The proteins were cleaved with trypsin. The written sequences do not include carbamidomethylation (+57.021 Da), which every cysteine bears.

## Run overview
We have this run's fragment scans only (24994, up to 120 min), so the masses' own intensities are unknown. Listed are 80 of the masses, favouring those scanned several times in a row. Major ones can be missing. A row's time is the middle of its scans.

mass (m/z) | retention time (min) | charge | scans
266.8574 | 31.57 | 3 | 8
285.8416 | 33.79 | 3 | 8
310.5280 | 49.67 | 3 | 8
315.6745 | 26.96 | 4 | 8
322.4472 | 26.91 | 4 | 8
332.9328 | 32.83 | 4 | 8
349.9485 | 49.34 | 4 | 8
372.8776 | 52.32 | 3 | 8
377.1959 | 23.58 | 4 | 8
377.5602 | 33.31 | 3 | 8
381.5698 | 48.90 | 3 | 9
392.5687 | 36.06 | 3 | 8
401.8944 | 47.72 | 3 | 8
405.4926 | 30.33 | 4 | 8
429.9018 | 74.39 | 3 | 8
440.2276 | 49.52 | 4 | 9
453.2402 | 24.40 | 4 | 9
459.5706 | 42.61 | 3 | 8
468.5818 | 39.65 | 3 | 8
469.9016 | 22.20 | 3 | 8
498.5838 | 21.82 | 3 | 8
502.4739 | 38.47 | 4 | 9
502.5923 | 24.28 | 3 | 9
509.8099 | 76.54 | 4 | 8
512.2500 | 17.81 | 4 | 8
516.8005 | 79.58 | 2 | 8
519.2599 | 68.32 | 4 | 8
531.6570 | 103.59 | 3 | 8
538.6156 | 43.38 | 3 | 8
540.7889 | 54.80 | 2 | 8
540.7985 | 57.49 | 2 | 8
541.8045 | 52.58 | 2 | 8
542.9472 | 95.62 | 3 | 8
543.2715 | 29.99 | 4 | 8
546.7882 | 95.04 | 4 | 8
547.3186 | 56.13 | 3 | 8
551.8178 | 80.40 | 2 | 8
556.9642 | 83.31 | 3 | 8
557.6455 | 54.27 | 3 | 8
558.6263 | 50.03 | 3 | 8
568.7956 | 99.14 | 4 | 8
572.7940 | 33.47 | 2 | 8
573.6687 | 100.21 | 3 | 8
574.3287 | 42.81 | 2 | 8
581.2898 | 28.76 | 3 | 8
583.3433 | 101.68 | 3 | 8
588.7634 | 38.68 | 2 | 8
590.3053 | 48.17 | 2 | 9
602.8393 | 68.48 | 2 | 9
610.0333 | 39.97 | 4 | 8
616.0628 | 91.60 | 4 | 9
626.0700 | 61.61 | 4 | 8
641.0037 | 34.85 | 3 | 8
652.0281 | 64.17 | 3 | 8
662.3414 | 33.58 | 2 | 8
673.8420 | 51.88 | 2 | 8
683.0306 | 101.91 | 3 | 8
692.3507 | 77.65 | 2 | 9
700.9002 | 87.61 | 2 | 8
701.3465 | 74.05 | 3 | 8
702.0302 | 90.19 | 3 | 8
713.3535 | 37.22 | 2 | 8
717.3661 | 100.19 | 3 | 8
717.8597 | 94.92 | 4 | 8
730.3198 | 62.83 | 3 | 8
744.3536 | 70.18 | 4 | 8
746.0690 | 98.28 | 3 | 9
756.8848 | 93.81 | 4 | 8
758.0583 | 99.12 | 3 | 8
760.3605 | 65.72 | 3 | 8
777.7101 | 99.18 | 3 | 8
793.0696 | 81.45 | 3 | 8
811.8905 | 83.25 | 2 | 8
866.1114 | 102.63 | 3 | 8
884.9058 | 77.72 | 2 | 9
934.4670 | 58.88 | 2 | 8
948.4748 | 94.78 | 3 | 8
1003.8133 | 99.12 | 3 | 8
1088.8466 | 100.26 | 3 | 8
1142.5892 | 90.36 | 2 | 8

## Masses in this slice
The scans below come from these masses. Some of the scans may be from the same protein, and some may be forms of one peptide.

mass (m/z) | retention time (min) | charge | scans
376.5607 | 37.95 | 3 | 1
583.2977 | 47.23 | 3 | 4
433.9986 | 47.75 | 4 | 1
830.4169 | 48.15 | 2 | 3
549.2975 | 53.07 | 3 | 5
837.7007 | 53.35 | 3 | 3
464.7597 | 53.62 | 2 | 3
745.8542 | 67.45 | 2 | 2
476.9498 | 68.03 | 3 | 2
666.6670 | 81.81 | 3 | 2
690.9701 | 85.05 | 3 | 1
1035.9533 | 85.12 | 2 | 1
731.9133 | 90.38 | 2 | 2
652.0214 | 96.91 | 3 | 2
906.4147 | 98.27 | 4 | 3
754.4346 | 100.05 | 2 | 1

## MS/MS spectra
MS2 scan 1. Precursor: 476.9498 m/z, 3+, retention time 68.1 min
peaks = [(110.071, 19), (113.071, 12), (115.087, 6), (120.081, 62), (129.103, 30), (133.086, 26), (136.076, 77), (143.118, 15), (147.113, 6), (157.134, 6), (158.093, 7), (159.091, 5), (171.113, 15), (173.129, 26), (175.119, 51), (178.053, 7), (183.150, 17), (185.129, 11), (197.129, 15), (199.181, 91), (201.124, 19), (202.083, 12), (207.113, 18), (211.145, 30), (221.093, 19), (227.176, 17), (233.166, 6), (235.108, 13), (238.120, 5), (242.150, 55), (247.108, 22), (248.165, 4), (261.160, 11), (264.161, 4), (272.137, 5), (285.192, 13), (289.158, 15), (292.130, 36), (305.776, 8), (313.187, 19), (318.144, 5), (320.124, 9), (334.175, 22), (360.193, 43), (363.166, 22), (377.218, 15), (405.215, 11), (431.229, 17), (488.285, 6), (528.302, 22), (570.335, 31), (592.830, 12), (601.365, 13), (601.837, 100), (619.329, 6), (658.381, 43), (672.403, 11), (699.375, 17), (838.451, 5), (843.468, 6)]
Fragment annotation:
* 175.119 = y1
* 289.158 = y2
* 360.193 = y3
* 570.335 = y5
* 699.375 = y6
* 528.302 = y9^2
* 601.837 = y10^2
* 658.381 = y11^2
* 227.176 = b2
* 158.093 = y1-NH3
* 272.137 = y2-NH3
* 838.451 = y7-NH3
* 592.830 = y10-H2O^2
* 199.181 = a2
* 157.134 = int IA-CO
* 173.129 = int SI-CO
* 183.150 = int PI-CO
* 185.129 = int IA
* 201.124 = int SI
* 207.113 = int FS-CO
* 211.145 = int PI
* 233.166 = int LF-CO
* 235.108 = int FS
* 261.160 = int LF
* 120.081 = imm F
Best candidate: ILFSIREPIANR (99%)

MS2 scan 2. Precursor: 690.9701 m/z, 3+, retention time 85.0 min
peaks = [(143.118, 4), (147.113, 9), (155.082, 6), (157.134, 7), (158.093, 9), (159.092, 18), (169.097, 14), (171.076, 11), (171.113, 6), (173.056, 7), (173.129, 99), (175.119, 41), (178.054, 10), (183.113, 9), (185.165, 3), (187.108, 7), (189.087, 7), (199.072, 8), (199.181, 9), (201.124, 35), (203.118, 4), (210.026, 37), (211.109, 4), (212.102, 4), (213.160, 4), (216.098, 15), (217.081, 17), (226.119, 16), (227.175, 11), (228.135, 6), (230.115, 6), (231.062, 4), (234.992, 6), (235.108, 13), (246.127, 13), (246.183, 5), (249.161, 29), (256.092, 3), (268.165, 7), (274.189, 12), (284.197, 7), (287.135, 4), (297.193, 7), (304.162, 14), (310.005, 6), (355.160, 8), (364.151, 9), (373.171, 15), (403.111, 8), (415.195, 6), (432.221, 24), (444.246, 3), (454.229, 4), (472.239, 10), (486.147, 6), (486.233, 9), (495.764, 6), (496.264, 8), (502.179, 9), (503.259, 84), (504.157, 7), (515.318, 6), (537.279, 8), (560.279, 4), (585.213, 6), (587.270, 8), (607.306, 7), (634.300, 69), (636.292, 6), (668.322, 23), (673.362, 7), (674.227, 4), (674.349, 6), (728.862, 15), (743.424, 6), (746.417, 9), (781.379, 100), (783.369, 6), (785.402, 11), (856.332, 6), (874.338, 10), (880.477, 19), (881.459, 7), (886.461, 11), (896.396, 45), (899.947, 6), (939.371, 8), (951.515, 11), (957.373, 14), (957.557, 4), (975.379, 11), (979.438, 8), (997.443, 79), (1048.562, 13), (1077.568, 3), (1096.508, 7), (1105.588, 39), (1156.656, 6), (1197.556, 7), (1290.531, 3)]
Fragment annotation:
* 175.119 = y1
* 304.162 = y2
* 432.221 = y3
* 503.259 = y4
* 634.300 = y5
* 781.379 = y6
* 896.396 = y7
* 997.443 = y8
* 1096.508 = y9
* 1197.556 = y10
* 201.124 = b2
* 373.171 = b4
* 472.239 = b5
* 587.270 = b6
* 874.338 = b9
* 975.379 = b10
* 1290.531 = b13
* 158.093 = y1-NH3
* 287.135 = y2-NH3
* 415.195 = y3-NH3
* 486.233 = y4-NH3
* 979.438 = y8-H2O
* 183.113 = b2-H2O
* 355.160 = b4-H2O
* 454.229 = b5-H2O
* 856.332 = b9-H2O
* 957.373 = b10-H2O
* 173.129 = a2
* 444.246 = a5
* 143.118 = int LG-CO
* 171.113 = int LG
* 173.056 = int GD
* 189.087 = int DT-CO
* 199.072 = int DT-H2O
* 217.081 = int DT
* 231.062 = int DD
* 364.151 = int TDF
* 403.111 = int DDGD
Best candidate: SLGDVDDGDTVTDFMAQER (99%)

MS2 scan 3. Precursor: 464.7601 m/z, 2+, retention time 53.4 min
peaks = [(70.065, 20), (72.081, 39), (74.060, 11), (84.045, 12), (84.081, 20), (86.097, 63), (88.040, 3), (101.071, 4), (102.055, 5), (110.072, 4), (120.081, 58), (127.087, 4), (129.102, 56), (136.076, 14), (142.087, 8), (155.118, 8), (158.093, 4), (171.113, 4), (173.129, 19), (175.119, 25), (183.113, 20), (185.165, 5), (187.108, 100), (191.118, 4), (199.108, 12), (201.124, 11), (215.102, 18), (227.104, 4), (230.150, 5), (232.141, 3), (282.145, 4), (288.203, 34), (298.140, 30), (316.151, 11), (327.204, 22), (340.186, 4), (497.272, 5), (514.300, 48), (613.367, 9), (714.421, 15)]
Fragment annotation:
* 175.119 = y1
* 288.203 = y2
* 514.300 = y4
* 613.367 = y5
* 714.421 = y6
* 215.102 = b2
* 316.151 = b3
* 158.093 = y1-NH3
* 497.272 = y4-NH3
* 298.140 = b3-H2O
* 88.040 = a1
* 187.108 = a2
* 173.129 = int VT-CO
* 183.113 = int VT-H2O
* 199.108 = int PE-CO
* 201.124 = int VT
* 227.104 = int PE
* 340.186 = int PEL
* 70.065 = imm P
* 72.081 = imm V
* 74.060 = imm T
* 84.045 = imm E-H2O
* 86.097 = imm L/I
* 102.055 = imm E
Best candidate: DVTVPELR (99%)

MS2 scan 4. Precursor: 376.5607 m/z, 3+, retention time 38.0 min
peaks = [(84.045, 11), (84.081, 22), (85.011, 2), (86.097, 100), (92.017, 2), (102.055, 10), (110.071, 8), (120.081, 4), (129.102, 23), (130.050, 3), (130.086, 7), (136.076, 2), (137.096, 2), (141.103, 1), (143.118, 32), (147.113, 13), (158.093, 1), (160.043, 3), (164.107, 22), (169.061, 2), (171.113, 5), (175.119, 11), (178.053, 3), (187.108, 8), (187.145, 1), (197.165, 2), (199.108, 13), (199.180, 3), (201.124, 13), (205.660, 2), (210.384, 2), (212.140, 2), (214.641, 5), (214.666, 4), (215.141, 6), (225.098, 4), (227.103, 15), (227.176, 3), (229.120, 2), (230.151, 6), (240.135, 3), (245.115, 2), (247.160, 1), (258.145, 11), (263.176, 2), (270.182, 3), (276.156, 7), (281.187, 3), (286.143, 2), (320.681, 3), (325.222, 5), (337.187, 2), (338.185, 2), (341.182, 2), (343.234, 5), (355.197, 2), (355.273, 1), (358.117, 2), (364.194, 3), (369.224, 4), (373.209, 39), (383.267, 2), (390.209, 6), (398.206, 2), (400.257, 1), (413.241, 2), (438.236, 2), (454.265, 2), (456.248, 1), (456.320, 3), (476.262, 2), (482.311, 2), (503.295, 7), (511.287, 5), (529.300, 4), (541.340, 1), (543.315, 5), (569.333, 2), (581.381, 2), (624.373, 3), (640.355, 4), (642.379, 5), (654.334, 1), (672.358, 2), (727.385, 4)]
Fragment annotation:
* 147.113 = y1
* 276.156 = y2
* 373.209 = y3
* 187.108 = y3^2
* 543.315 = y5
* 672.358 = y6
* 230.151 = b2
* 343.234 = b3
* 456.320 = b4
* 642.379 = b6
* 129.102 = y1-H2O
* 130.086 = y1-NH3
* 258.145 = y2-H2O
* 355.197 = y3-H2O
* 212.140 = b2-H2O
* 325.222 = b3-H2O
* 624.373 = b6-H2O
* 143.118 = int GL-CO
* 171.113 = int GL
* 199.108 = int PE-CO
* 199.180 = int LI-CO
* 227.103 = int PE
* 227.176 = int LI
* 355.273 = int KLI
* 413.241 = int LIEG
* 84.045 = imm E-H2O
* 84.081 = imm K-NH3
* 86.097 = imm L/I
* 102.055 = imm E
Best candidate: TKLIEGLPEK (99%)

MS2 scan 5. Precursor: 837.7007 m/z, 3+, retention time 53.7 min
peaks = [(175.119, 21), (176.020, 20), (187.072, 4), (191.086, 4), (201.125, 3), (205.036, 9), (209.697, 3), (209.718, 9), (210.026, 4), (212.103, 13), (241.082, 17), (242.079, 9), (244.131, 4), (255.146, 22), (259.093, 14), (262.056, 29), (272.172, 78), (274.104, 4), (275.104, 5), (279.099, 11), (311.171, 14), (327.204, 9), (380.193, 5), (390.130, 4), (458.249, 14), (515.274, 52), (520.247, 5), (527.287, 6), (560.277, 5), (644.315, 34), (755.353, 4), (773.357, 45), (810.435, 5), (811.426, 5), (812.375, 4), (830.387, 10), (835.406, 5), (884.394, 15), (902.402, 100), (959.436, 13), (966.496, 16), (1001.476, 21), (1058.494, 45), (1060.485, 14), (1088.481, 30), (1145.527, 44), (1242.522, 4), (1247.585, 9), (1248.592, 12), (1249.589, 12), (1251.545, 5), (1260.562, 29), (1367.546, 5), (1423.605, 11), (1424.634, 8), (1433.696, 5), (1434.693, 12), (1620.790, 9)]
Fragment annotation:
* 175.119 = y1
* 272.172 = y2
* 458.249 = y3
* 515.274 = y4
* 644.315 = y5
* 773.357 = y6
* 902.402 = y7
* 1001.476 = y8
* 1058.494 = y9
* 1145.527 = y10
* 1260.562 = y11
* 1423.605 = y12
* 527.287 = b5
* 830.387 = b8
* 959.436 = b9
* 1088.481 = b10
* 1251.545 = b11
* 255.146 = y2-NH3
* 755.353 = y6-H2O
* 884.394 = y7-H2O
* 1242.522 = y11-H2O
* 812.375 = b8-H2O
* 1060.485 = a10
* 187.072 = int EG
* 241.082 = int EE-H2O
* 244.131 = int SGV
* 259.093 = int EE
* 279.099 = int YD
* 327.204 = int PTK
Best candidate: APTKESSEEEYDSGVEEEGWPR (99%)

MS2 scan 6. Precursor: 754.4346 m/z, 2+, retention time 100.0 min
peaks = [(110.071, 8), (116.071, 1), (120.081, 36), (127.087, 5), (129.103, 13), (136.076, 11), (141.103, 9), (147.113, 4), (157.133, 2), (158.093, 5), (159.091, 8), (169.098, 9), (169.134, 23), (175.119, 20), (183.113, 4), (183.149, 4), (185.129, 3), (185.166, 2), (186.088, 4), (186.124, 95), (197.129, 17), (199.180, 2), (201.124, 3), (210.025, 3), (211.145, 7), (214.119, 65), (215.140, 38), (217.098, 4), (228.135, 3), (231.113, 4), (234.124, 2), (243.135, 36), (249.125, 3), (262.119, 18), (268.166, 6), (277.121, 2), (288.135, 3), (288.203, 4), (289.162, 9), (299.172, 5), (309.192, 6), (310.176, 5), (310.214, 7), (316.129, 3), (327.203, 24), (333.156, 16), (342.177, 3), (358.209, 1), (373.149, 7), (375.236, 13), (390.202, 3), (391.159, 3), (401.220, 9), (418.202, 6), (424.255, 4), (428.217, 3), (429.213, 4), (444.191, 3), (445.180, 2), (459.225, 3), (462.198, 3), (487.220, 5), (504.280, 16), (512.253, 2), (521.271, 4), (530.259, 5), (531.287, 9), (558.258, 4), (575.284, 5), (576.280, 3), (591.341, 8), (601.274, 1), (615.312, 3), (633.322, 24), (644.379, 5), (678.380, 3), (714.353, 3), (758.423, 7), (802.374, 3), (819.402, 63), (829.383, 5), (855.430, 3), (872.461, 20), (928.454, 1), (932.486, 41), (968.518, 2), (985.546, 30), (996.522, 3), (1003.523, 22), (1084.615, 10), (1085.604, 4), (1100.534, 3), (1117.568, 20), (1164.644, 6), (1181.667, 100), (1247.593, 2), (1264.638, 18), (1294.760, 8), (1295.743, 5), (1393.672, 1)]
Fragment annotation:
* 175.119 = y1
* 289.162 = y2
* 418.202 = y3
* 531.287 = y4
* 644.379 = y5
* 758.423 = y6
* 872.461 = y7
* 985.546 = y8
* 1084.615 = y9
* 1181.667 = y10
* 591.341 = y10^2
* 1294.760 = y11
* 214.119 = b2
* 327.203 = b3
* 424.255 = b4
* 158.093 = y1-NH3
* 855.430 = y7-NH3
* 428.217 = y7-NH3^2
* 968.518 = y8-NH3
* 1164.644 = y10-NH3
* 309.192 = b3-H2O
* 310.176 = b3-NH3
* 186.124 = a2
* 169.134 = int PV-CO
* 183.149 = int LP-CO
* 197.129 = int PV
* 211.145 = int LP
* 228.135 = int LN
* 310.214 = int VLP
* 342.177 = int LNN
Best candidate: NVLPVLNNLLENR (99%)
Likely interfering peptide: LEFNALWEESLR [z=2] - b2 243.135, y2 288.203, y3 375.236, b3 390.202, y4 504.280, b5 575.284, y5 633.322, y6 819.402, y7 932.486, y8 1003.523, y9 1117.568, y10 1264.638, y11 1393.672

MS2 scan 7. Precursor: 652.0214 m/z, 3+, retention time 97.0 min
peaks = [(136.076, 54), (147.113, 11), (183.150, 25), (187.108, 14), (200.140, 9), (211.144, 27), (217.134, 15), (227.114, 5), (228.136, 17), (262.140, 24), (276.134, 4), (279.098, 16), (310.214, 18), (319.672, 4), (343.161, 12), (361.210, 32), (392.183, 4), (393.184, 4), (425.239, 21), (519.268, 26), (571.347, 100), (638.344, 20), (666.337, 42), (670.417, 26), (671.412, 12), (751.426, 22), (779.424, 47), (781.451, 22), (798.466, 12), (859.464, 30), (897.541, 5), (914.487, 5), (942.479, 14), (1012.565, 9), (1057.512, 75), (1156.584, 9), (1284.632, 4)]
Fragment annotation:
* 147.113 = y1
* 262.140 = y2
* 361.210 = y3
* 571.347 = y5
* 670.417 = y6
* 798.466 = y7
* 897.541 = y8
* 1012.565 = y9
* 519.268 = b4
* 666.337 = b5
* 779.424 = b6
* 942.479 = b7
* 1057.512 = b8
* 1156.584 = b9
* 1284.632 = b10
* 781.451 = y7-NH3
* 227.114 = b2-NH3
* 638.344 = a5
* 751.426 = a6
* 914.487 = a7
* 183.150 = int PI-CO
* 200.140 = int VQ-CO
* 211.144 = int PI
* 228.136 = int VQ
* 276.134 = int FQ
* 279.098 = int YD
* 310.214 = int VPI
* 343.161 = int DVQ
* 392.183 = int LYD
* 425.239 = int PIVD
* 136.076 = imm Y
Best candidate: SRFQFLYDVQVPIVDK (99%)

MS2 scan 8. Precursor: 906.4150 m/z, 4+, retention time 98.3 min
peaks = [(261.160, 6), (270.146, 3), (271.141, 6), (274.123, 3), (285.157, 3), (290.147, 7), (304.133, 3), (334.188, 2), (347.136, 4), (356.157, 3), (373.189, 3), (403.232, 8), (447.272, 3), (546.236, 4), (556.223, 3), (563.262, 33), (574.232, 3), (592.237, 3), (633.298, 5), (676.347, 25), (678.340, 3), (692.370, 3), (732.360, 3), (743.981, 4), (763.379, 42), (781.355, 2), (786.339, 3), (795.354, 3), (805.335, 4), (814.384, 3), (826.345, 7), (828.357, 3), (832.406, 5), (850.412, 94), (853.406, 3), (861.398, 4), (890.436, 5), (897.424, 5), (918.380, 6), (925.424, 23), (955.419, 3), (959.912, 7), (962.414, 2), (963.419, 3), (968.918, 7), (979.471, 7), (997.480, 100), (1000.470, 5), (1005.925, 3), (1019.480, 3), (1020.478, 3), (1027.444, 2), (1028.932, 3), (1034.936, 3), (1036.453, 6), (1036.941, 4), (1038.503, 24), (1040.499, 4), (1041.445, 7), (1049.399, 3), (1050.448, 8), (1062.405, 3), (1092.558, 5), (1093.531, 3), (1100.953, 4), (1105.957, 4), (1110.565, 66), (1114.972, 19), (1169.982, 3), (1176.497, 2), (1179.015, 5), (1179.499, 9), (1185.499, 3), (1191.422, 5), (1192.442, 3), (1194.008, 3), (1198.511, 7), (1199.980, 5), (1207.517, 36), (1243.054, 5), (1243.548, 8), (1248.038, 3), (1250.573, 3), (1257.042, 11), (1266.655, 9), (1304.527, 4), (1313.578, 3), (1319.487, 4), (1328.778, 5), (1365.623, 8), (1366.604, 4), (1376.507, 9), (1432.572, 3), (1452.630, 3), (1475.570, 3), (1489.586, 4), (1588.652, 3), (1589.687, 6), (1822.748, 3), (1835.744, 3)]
Fragment annotation:
* 290.147 = y2
* 403.232 = y3
* 563.262 = y4
* 676.347 = y5
* 763.379 = y6
* 850.412 = y7
* 997.480 = y8
* 1110.565 = y9
* 1266.655 = y11
* 347.136 = b4
* 592.237 = b7
* 826.345 = b9
* 925.424 = b10
* 1038.503 = b11
* 1250.573 = b13
* 1365.623 = b14
* 1452.630 = b15
* 1589.687 = b16
* 795.354 = b16^2
* 1835.744 = b18
* 918.380 = b18^2
* 968.918 = b19^2
* 1050.448 = b20^2
* 1114.972 = b21^2
* 1179.015 = b22^2
* 786.339 = b22^3
* 1207.517 = b23^2
* 805.335 = b23^3
* 1257.042 = b24^2
* 1313.578 = b25^2
* 546.236 = y4-NH3
* 373.189 = y6-H2O^2
* 832.406 = y7-H2O
* 979.471 = y8-H2O
* 1092.558 = y9-H2O
* 1093.531 = y9-NH3
* 574.232 = b7-H2O
* 1020.478 = b11-H2O
* 959.912 = b19-H2O^2
* 1041.445 = b20-H2O^2
* 1105.957 = b21-H2O^2
* 1169.982 = b22-H2O^2
* 1198.511 = b23-H2O^2
* 1248.038 = b24-H2O^2
* 897.424 = a10
* 261.160 = int LF
* 274.123 = int LC
* 285.157 = int QGV
* 334.188 = int PHV
* 447.272 = int PHVL
Best candidate: TGGMSASPHVLPDDSHMDTYEQGVLFSSLCLDR (99%)

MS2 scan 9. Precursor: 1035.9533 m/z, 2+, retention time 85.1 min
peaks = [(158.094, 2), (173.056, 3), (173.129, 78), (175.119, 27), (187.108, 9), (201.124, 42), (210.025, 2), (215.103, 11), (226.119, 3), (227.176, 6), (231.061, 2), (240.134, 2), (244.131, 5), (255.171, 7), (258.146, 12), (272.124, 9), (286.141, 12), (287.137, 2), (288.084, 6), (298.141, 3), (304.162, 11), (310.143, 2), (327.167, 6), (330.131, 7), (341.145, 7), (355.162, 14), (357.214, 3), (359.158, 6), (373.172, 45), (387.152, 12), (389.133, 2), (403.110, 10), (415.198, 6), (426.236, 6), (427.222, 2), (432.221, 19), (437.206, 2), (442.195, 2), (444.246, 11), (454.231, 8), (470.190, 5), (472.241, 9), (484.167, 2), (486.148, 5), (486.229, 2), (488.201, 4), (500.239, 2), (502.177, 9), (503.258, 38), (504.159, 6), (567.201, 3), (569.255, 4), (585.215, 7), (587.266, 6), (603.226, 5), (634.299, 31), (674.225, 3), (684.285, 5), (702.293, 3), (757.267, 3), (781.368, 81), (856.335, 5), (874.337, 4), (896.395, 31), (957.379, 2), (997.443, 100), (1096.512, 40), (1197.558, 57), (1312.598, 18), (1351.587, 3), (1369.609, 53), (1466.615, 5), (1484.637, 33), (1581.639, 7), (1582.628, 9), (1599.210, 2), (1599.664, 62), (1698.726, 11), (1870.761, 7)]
The same neutral mass as scan 2, in a different charge state and at about the same time. Recurring here: scan 2's y3, y4, y5, y6, y7, y8, y9 and y10.
Fragment annotation:
* 175.119 = y1
* 304.162 = y2
* 432.221 = y3
* 503.258 = y4
* 634.299 = y5
* 781.368 = y6
* 896.395 = y7
* 997.443 = y8
* 1096.512 = y9
* 1197.558 = y10
* 1312.598 = y11
* 1369.609 = y12
* 1484.637 = y13
* 1599.664 = y14
* 1698.726 = y15
* 201.124 = b2
* 258.146 = b3
* 373.172 = b4
* 472.241 = b5
* 587.266 = b6
* 702.293 = b7
* 874.337 = b9
* 158.094 = y1-NH3
* 287.137 = y2-NH3
* 415.198 = y3-NH3
* 486.229 = y4-NH3
* 1351.587 = y12-H2O
* 1466.615 = y13-H2O
* 1581.639 = y14-H2O
* 1582.628 = y14-NH3
* 240.134 = b3-H2O
* 355.162 = b4-H2O
* 454.231 = b5-H2O
* 569.255 = b6-H2O
* 684.285 = b7-H2O
* 856.335 = b9-H2O
* 957.379 = b10-H2O
* 173.129 = a2
* 444.246 = a5
* 173.056 = int GD
* 187.108 = int DV-CO
* 215.103 = int DV
* 231.061 = int DD
* 272.124 = int GDV
* 286.141 = int LGD
* 288.084 = int DDG
* 330.131 = int DVD
* 387.152 = int GDVD
* 389.133 = int DGDT
* 403.110 = int DDGD
Best candidate: SLGDVDDGDTVTDFMAQER (99%)

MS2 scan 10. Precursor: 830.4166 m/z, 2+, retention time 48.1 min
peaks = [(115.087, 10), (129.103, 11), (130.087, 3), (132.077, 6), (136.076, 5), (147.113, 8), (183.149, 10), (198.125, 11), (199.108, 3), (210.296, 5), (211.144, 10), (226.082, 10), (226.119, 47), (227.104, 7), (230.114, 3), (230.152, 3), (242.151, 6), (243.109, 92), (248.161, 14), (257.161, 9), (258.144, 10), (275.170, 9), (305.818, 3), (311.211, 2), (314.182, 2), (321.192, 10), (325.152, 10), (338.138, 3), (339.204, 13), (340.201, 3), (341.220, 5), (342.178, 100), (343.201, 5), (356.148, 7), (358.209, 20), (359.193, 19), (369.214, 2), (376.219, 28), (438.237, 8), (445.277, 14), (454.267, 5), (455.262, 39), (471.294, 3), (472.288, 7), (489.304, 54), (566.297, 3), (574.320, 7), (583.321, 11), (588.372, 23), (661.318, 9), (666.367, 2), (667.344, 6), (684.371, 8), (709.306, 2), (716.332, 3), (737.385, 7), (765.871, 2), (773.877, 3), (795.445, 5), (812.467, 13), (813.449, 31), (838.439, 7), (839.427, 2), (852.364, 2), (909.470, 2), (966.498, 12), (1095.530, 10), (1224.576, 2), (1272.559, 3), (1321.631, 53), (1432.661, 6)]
Fragment annotation:
* 147.113 = y1
* 275.170 = y2
* 445.277 = y4
* 574.320 = y5
* 737.385 = y6
* 838.439 = y7
* 909.470 = y8
* 966.498 = y9
* 1095.530 = y10
* 1224.576 = y11
* 1321.631 = y12
* 661.318 = y12^2
* 773.877 = y14^2
* 211.144 = b2
* 339.204 = b3
* 1272.559 = b12
* 129.103 = y1-H2O
* 130.087 = y1-NH3
* 257.161 = y2-H2O
* 258.144 = y2-NH3
* 1432.661 = y13-NH3
* 716.332 = y13-H2O^2
* 321.192 = b3-H2O
* 183.149 = a2
* 311.211 = a3
* 230.114 = int GAT
* 338.138 = int PEE-H2O
* 356.148 = int PEE
* 136.076 = imm Y
Best candidate: IPQPEEGATYEGIQK (70%); or LPQPEEGATYEGIQK (30%)
Leucine and isoleucine cannot be told apart here.

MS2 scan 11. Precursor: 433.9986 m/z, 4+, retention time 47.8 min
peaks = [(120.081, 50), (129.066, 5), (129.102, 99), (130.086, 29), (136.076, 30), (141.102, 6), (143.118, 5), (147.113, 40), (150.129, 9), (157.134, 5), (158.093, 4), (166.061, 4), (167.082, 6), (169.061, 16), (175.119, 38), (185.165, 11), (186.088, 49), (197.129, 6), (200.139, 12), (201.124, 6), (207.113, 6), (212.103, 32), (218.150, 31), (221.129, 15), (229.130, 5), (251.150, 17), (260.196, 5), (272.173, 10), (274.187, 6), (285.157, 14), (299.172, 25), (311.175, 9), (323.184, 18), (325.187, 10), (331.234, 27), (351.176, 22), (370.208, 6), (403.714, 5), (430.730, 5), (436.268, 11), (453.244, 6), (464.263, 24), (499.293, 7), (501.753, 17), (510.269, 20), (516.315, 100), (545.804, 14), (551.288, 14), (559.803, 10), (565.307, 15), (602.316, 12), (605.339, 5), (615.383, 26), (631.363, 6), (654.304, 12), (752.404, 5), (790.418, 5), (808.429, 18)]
Fragment annotation:
* 147.113 = y1
* 218.150 = y2
* 331.234 = y3
* 516.315 = y5
* 615.383 = y6
* 351.176 = b4
* 464.263 = b5
* 565.307 = b6
* 808.429 = b8
* 453.244 = b9^2
* 510.269 = b10^2
* 559.803 = b11^2
* 129.102 = y1-H2O
* 130.086 = y1-NH3
* 200.139 = y2-H2O
* 201.124 = y2-NH3
* 499.293 = y5-NH3
* 790.418 = b8-H2O
* 501.753 = b10-NH3^2
* 551.288 = b11-NH3^2
* 323.184 = a4
* 436.268 = a5
* 158.093 = int GQ-CO
* 186.088 = int GQ
* 212.103 = int PN
* 251.150 = int HL
* 285.157 = int VGQ
* 299.172 = int GQL
* 370.208 = int NVVG
Best candidate: GGVHLTKDPNVVGQLAK (99%)

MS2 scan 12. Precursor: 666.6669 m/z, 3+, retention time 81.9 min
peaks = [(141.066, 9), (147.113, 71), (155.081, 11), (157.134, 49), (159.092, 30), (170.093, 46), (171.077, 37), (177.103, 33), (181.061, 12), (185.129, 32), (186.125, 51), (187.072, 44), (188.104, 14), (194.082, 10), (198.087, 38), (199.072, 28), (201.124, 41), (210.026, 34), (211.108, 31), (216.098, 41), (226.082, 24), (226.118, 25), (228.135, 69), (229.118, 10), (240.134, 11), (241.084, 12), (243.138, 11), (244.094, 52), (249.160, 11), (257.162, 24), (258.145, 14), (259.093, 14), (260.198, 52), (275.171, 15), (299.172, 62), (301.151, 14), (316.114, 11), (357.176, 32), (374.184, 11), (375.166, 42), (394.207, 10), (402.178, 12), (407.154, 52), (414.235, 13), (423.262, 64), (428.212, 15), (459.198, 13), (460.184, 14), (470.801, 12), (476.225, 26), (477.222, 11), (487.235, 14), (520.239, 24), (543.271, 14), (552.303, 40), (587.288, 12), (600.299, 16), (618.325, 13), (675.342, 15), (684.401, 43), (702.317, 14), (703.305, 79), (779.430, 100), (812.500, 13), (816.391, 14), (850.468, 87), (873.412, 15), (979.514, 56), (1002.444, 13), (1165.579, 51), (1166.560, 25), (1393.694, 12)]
Fragment annotation:
* 147.113 = y1
* 260.198 = y2
* 423.262 = y3
* 552.303 = y4
* 779.430 = y6
* 850.468 = y7
* 979.514 = y8
* 1165.579 = y10
* 1393.694 = y12
* 216.098 = b2
* 198.087 = b2-H2O
* 199.072 = b2-NH3
* 402.178 = b4-H2O
* 459.198 = b5-H2O
* 460.184 = b5-NH3
* 587.288 = b6-H2O
* 702.317 = b7-H2O
* 703.305 = b7-NH3
* 816.391 = b8-NH3
* 873.412 = b9-NH3
* 1002.444 = b10-NH3
* 188.104 = a2
* 157.134 = int AL-CO
* 185.129 = int AL
* 186.125 = int GK
* 187.072 = int GE
* 201.124 = int DL-CO
* 226.082 = int NE-H2O
* 228.135 = int LN
* 229.118 = int DL
* 241.084 = int EE-H2O
* 244.094 = int NE
* 259.093 = int EE
* 299.172 = int ALN
* 301.151 = int GKD
* 316.114 = int GEE
* 357.176 = int LNE
* 414.235 = int GKDL
* 428.212 = int EALN
* 520.239 = int LNEY
Best candidate: QSGFGKDLGEEALNEYLK (99%)

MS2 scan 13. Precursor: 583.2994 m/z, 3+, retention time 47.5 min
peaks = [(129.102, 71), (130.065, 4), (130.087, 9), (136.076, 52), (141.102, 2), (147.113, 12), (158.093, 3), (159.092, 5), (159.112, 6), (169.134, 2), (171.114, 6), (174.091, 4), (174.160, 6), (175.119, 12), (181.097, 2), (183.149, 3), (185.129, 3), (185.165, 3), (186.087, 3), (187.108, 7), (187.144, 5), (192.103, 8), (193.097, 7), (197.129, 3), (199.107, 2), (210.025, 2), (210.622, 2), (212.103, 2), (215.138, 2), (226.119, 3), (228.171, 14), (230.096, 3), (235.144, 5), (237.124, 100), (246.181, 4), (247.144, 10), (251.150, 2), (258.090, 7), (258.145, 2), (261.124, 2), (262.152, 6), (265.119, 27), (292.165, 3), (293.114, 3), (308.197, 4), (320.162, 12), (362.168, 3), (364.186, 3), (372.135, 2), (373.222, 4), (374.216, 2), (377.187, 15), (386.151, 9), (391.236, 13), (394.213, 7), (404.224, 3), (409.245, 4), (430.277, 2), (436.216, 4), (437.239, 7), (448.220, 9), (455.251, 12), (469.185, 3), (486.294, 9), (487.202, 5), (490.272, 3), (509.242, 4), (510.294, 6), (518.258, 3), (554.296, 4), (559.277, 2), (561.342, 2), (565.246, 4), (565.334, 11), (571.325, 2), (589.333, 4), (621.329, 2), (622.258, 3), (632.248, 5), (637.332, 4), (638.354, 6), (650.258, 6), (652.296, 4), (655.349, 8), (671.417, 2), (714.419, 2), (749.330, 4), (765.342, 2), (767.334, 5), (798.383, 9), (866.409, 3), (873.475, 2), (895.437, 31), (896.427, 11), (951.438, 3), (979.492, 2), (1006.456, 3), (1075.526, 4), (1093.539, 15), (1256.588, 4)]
Fragment annotation:
* 147.113 = y1
* 246.181 = y2
* 409.245 = y3
* 510.294 = y4
* 638.354 = y5
* 798.383 = y6
* 895.437 = y7
* 448.220 = y7^2
* 1093.539 = y9
* 1256.588 = y10
* 265.119 = b2
* 364.186 = b3
* 655.349 = b5
* 129.102 = y1-H2O
* 130.087 = y1-NH3
* 228.171 = y2-H2O
* 391.236 = y3-H2O
* 621.329 = y5-NH3
* 1075.526 = y9-H2O
* 637.332 = b5-H2O
* 237.124 = a2
* 171.114 = int PT-CO
* 181.097 = int PT-H2O
* 199.107 = int PT
* 230.096 = int PC-CO
* 258.090 = int PC
* 261.124 = int YP
* 292.165 = int KY
* 386.151 = int PCQ
* 487.202 = int TPCQ
* 554.296 = int YVKY
* 650.258 = int PCQTY
* 749.330 = int PCQTYV
* 136.076 = imm Y
Best candidate: TYVKYPTPCQTYVK (99%)

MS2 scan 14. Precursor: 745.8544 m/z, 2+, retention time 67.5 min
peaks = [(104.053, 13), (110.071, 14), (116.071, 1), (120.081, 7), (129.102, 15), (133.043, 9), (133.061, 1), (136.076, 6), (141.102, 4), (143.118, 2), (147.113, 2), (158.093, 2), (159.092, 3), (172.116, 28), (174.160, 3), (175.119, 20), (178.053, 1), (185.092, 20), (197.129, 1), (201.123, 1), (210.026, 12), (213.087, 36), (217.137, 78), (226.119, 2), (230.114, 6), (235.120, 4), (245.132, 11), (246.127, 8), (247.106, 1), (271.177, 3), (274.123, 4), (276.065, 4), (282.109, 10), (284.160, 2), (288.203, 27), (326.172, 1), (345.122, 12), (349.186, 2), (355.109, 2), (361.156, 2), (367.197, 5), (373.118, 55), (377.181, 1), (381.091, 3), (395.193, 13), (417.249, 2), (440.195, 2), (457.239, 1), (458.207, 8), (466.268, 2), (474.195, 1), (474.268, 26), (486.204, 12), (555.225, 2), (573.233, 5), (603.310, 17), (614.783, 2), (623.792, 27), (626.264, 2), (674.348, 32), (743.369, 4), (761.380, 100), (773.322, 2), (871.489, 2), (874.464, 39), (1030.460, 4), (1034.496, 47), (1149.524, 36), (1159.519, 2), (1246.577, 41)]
Fragment annotation:
* 175.119 = y1
* 288.203 = y2
* 417.249 = y3
* 474.268 = y4
* 603.310 = y5
* 674.348 = y6
* 761.380 = y7
* 874.464 = y8
* 1034.496 = y9
* 1149.524 = y10
* 1246.577 = y11
* 623.792 = y11^2
* 245.132 = b2
* 158.093 = y1-NH3
* 271.177 = y2-NH3
* 457.239 = y4-NH3
* 743.369 = y7-H2O
* 614.783 = y11-H2O^2
* 217.137 = a2
* 185.092 = int PD-CO
* 201.123 = int LS
* 213.087 = int PD
* 246.127 = int CL-CO
* 274.123 = int CL
* 276.065 = int DC
* 326.172 = int LPD
* 361.156 = int CLS
* 373.118 = int PDC
* 486.204 = int LPDC
* 573.233 = int PDCLS
* 104.053 = imm M
* 133.043 = imm C(cam)
Best candidate: MLPDCLSAEGELR (99%)

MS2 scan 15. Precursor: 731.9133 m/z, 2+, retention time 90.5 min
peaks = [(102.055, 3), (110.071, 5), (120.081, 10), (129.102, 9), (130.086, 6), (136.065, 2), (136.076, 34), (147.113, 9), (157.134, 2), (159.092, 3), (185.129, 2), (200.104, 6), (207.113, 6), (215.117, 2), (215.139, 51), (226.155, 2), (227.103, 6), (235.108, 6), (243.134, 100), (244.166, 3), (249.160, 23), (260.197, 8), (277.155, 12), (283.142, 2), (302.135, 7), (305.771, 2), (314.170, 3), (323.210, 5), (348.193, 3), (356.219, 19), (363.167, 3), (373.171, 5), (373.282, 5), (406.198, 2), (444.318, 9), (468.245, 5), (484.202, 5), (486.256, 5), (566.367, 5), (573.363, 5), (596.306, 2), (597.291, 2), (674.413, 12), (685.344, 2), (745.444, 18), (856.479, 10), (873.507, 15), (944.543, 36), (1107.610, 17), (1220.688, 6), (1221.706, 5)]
Fragment annotation:
* 147.113 = y1
* 260.197 = y2
* 373.282 = y3
* 444.318 = y4
* 573.363 = y5
* 674.413 = y6
* 745.444 = y7
* 873.507 = y8
* 944.543 = y9
* 1107.610 = y10
* 1220.688 = y11
* 243.134 = b2
* 356.219 = b3
* 129.102 = y1-H2O
* 130.086 = y1-NH3
* 856.479 = y8-NH3
* 215.139 = a2
* 157.134 = int AL-CO
* 185.129 = int AL
* 200.104 = int AQ
* 207.113 = int YA-CO
* 235.108 = int YA
* 249.160 = int LY-CO
* 277.155 = int LY
* 302.135 = int ATE
* 314.170 = int EAL
* 348.193 = int LYA
* 363.167 = int YAQ
* 373.171 = int ATEA
* 406.198 = int ELY
* 102.055 = imm E
* 136.076 = imm Y
Best candidate: LELYAQATEALLK (99%)

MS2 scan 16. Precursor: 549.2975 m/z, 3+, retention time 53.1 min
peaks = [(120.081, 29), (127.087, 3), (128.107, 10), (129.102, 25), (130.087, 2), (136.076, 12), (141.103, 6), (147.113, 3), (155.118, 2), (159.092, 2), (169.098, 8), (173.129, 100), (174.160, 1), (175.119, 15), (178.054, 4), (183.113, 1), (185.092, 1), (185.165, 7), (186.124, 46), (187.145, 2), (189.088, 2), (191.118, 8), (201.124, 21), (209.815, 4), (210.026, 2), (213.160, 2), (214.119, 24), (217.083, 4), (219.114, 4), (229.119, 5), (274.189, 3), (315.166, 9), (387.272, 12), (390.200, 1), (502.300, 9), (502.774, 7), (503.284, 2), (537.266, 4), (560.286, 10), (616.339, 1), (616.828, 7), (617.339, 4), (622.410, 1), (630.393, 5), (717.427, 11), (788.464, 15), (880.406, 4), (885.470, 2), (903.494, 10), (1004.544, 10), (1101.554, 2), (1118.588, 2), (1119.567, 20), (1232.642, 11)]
Fragment annotation:
* 147.113 = y1
* 173.129 = y3^2
* 214.119 = b2
* 129.102 = y1-H2O
* 130.087 = y1-NH3
* 186.124 = a2
* 315.166 = int SVQ
* 120.081 = imm F
Best candidate: VNNSVQNRQNFVVK (45%); or another sequence or form (55%)

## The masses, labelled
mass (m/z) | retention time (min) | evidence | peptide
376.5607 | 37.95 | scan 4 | TKLIEGLPEK
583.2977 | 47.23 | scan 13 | TYVKYPTPCQTYVK
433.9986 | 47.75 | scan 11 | GGVHLTKDPNVVGQLAK
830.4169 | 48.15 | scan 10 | IPQPEEGATYEGIQK (I or L uncertain)
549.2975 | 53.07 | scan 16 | VNNSVQNRQNFVVK (only a guess)
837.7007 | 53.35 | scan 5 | APTKESSEEEYDSGVEEEGWPR
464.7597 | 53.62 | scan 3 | DVTVPELR
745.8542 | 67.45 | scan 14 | MLPDCLSAEGELR
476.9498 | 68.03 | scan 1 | ILFSIREPIANR
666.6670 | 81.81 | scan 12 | QSGFGKDLGEEALNEYLK
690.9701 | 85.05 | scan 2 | SLGDVDDGDTVTDFMAQER
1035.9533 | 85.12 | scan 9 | SLGDVDDGDTVTDFMAQER
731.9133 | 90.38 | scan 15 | LELYAQATEALLK
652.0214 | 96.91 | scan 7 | SRFQFLYDVQVPIVDK
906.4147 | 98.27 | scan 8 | TGGMSASPHVLPDDSHMDTYEQGVLFSSLCLDR
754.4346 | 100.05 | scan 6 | NVLPVLNNLLENR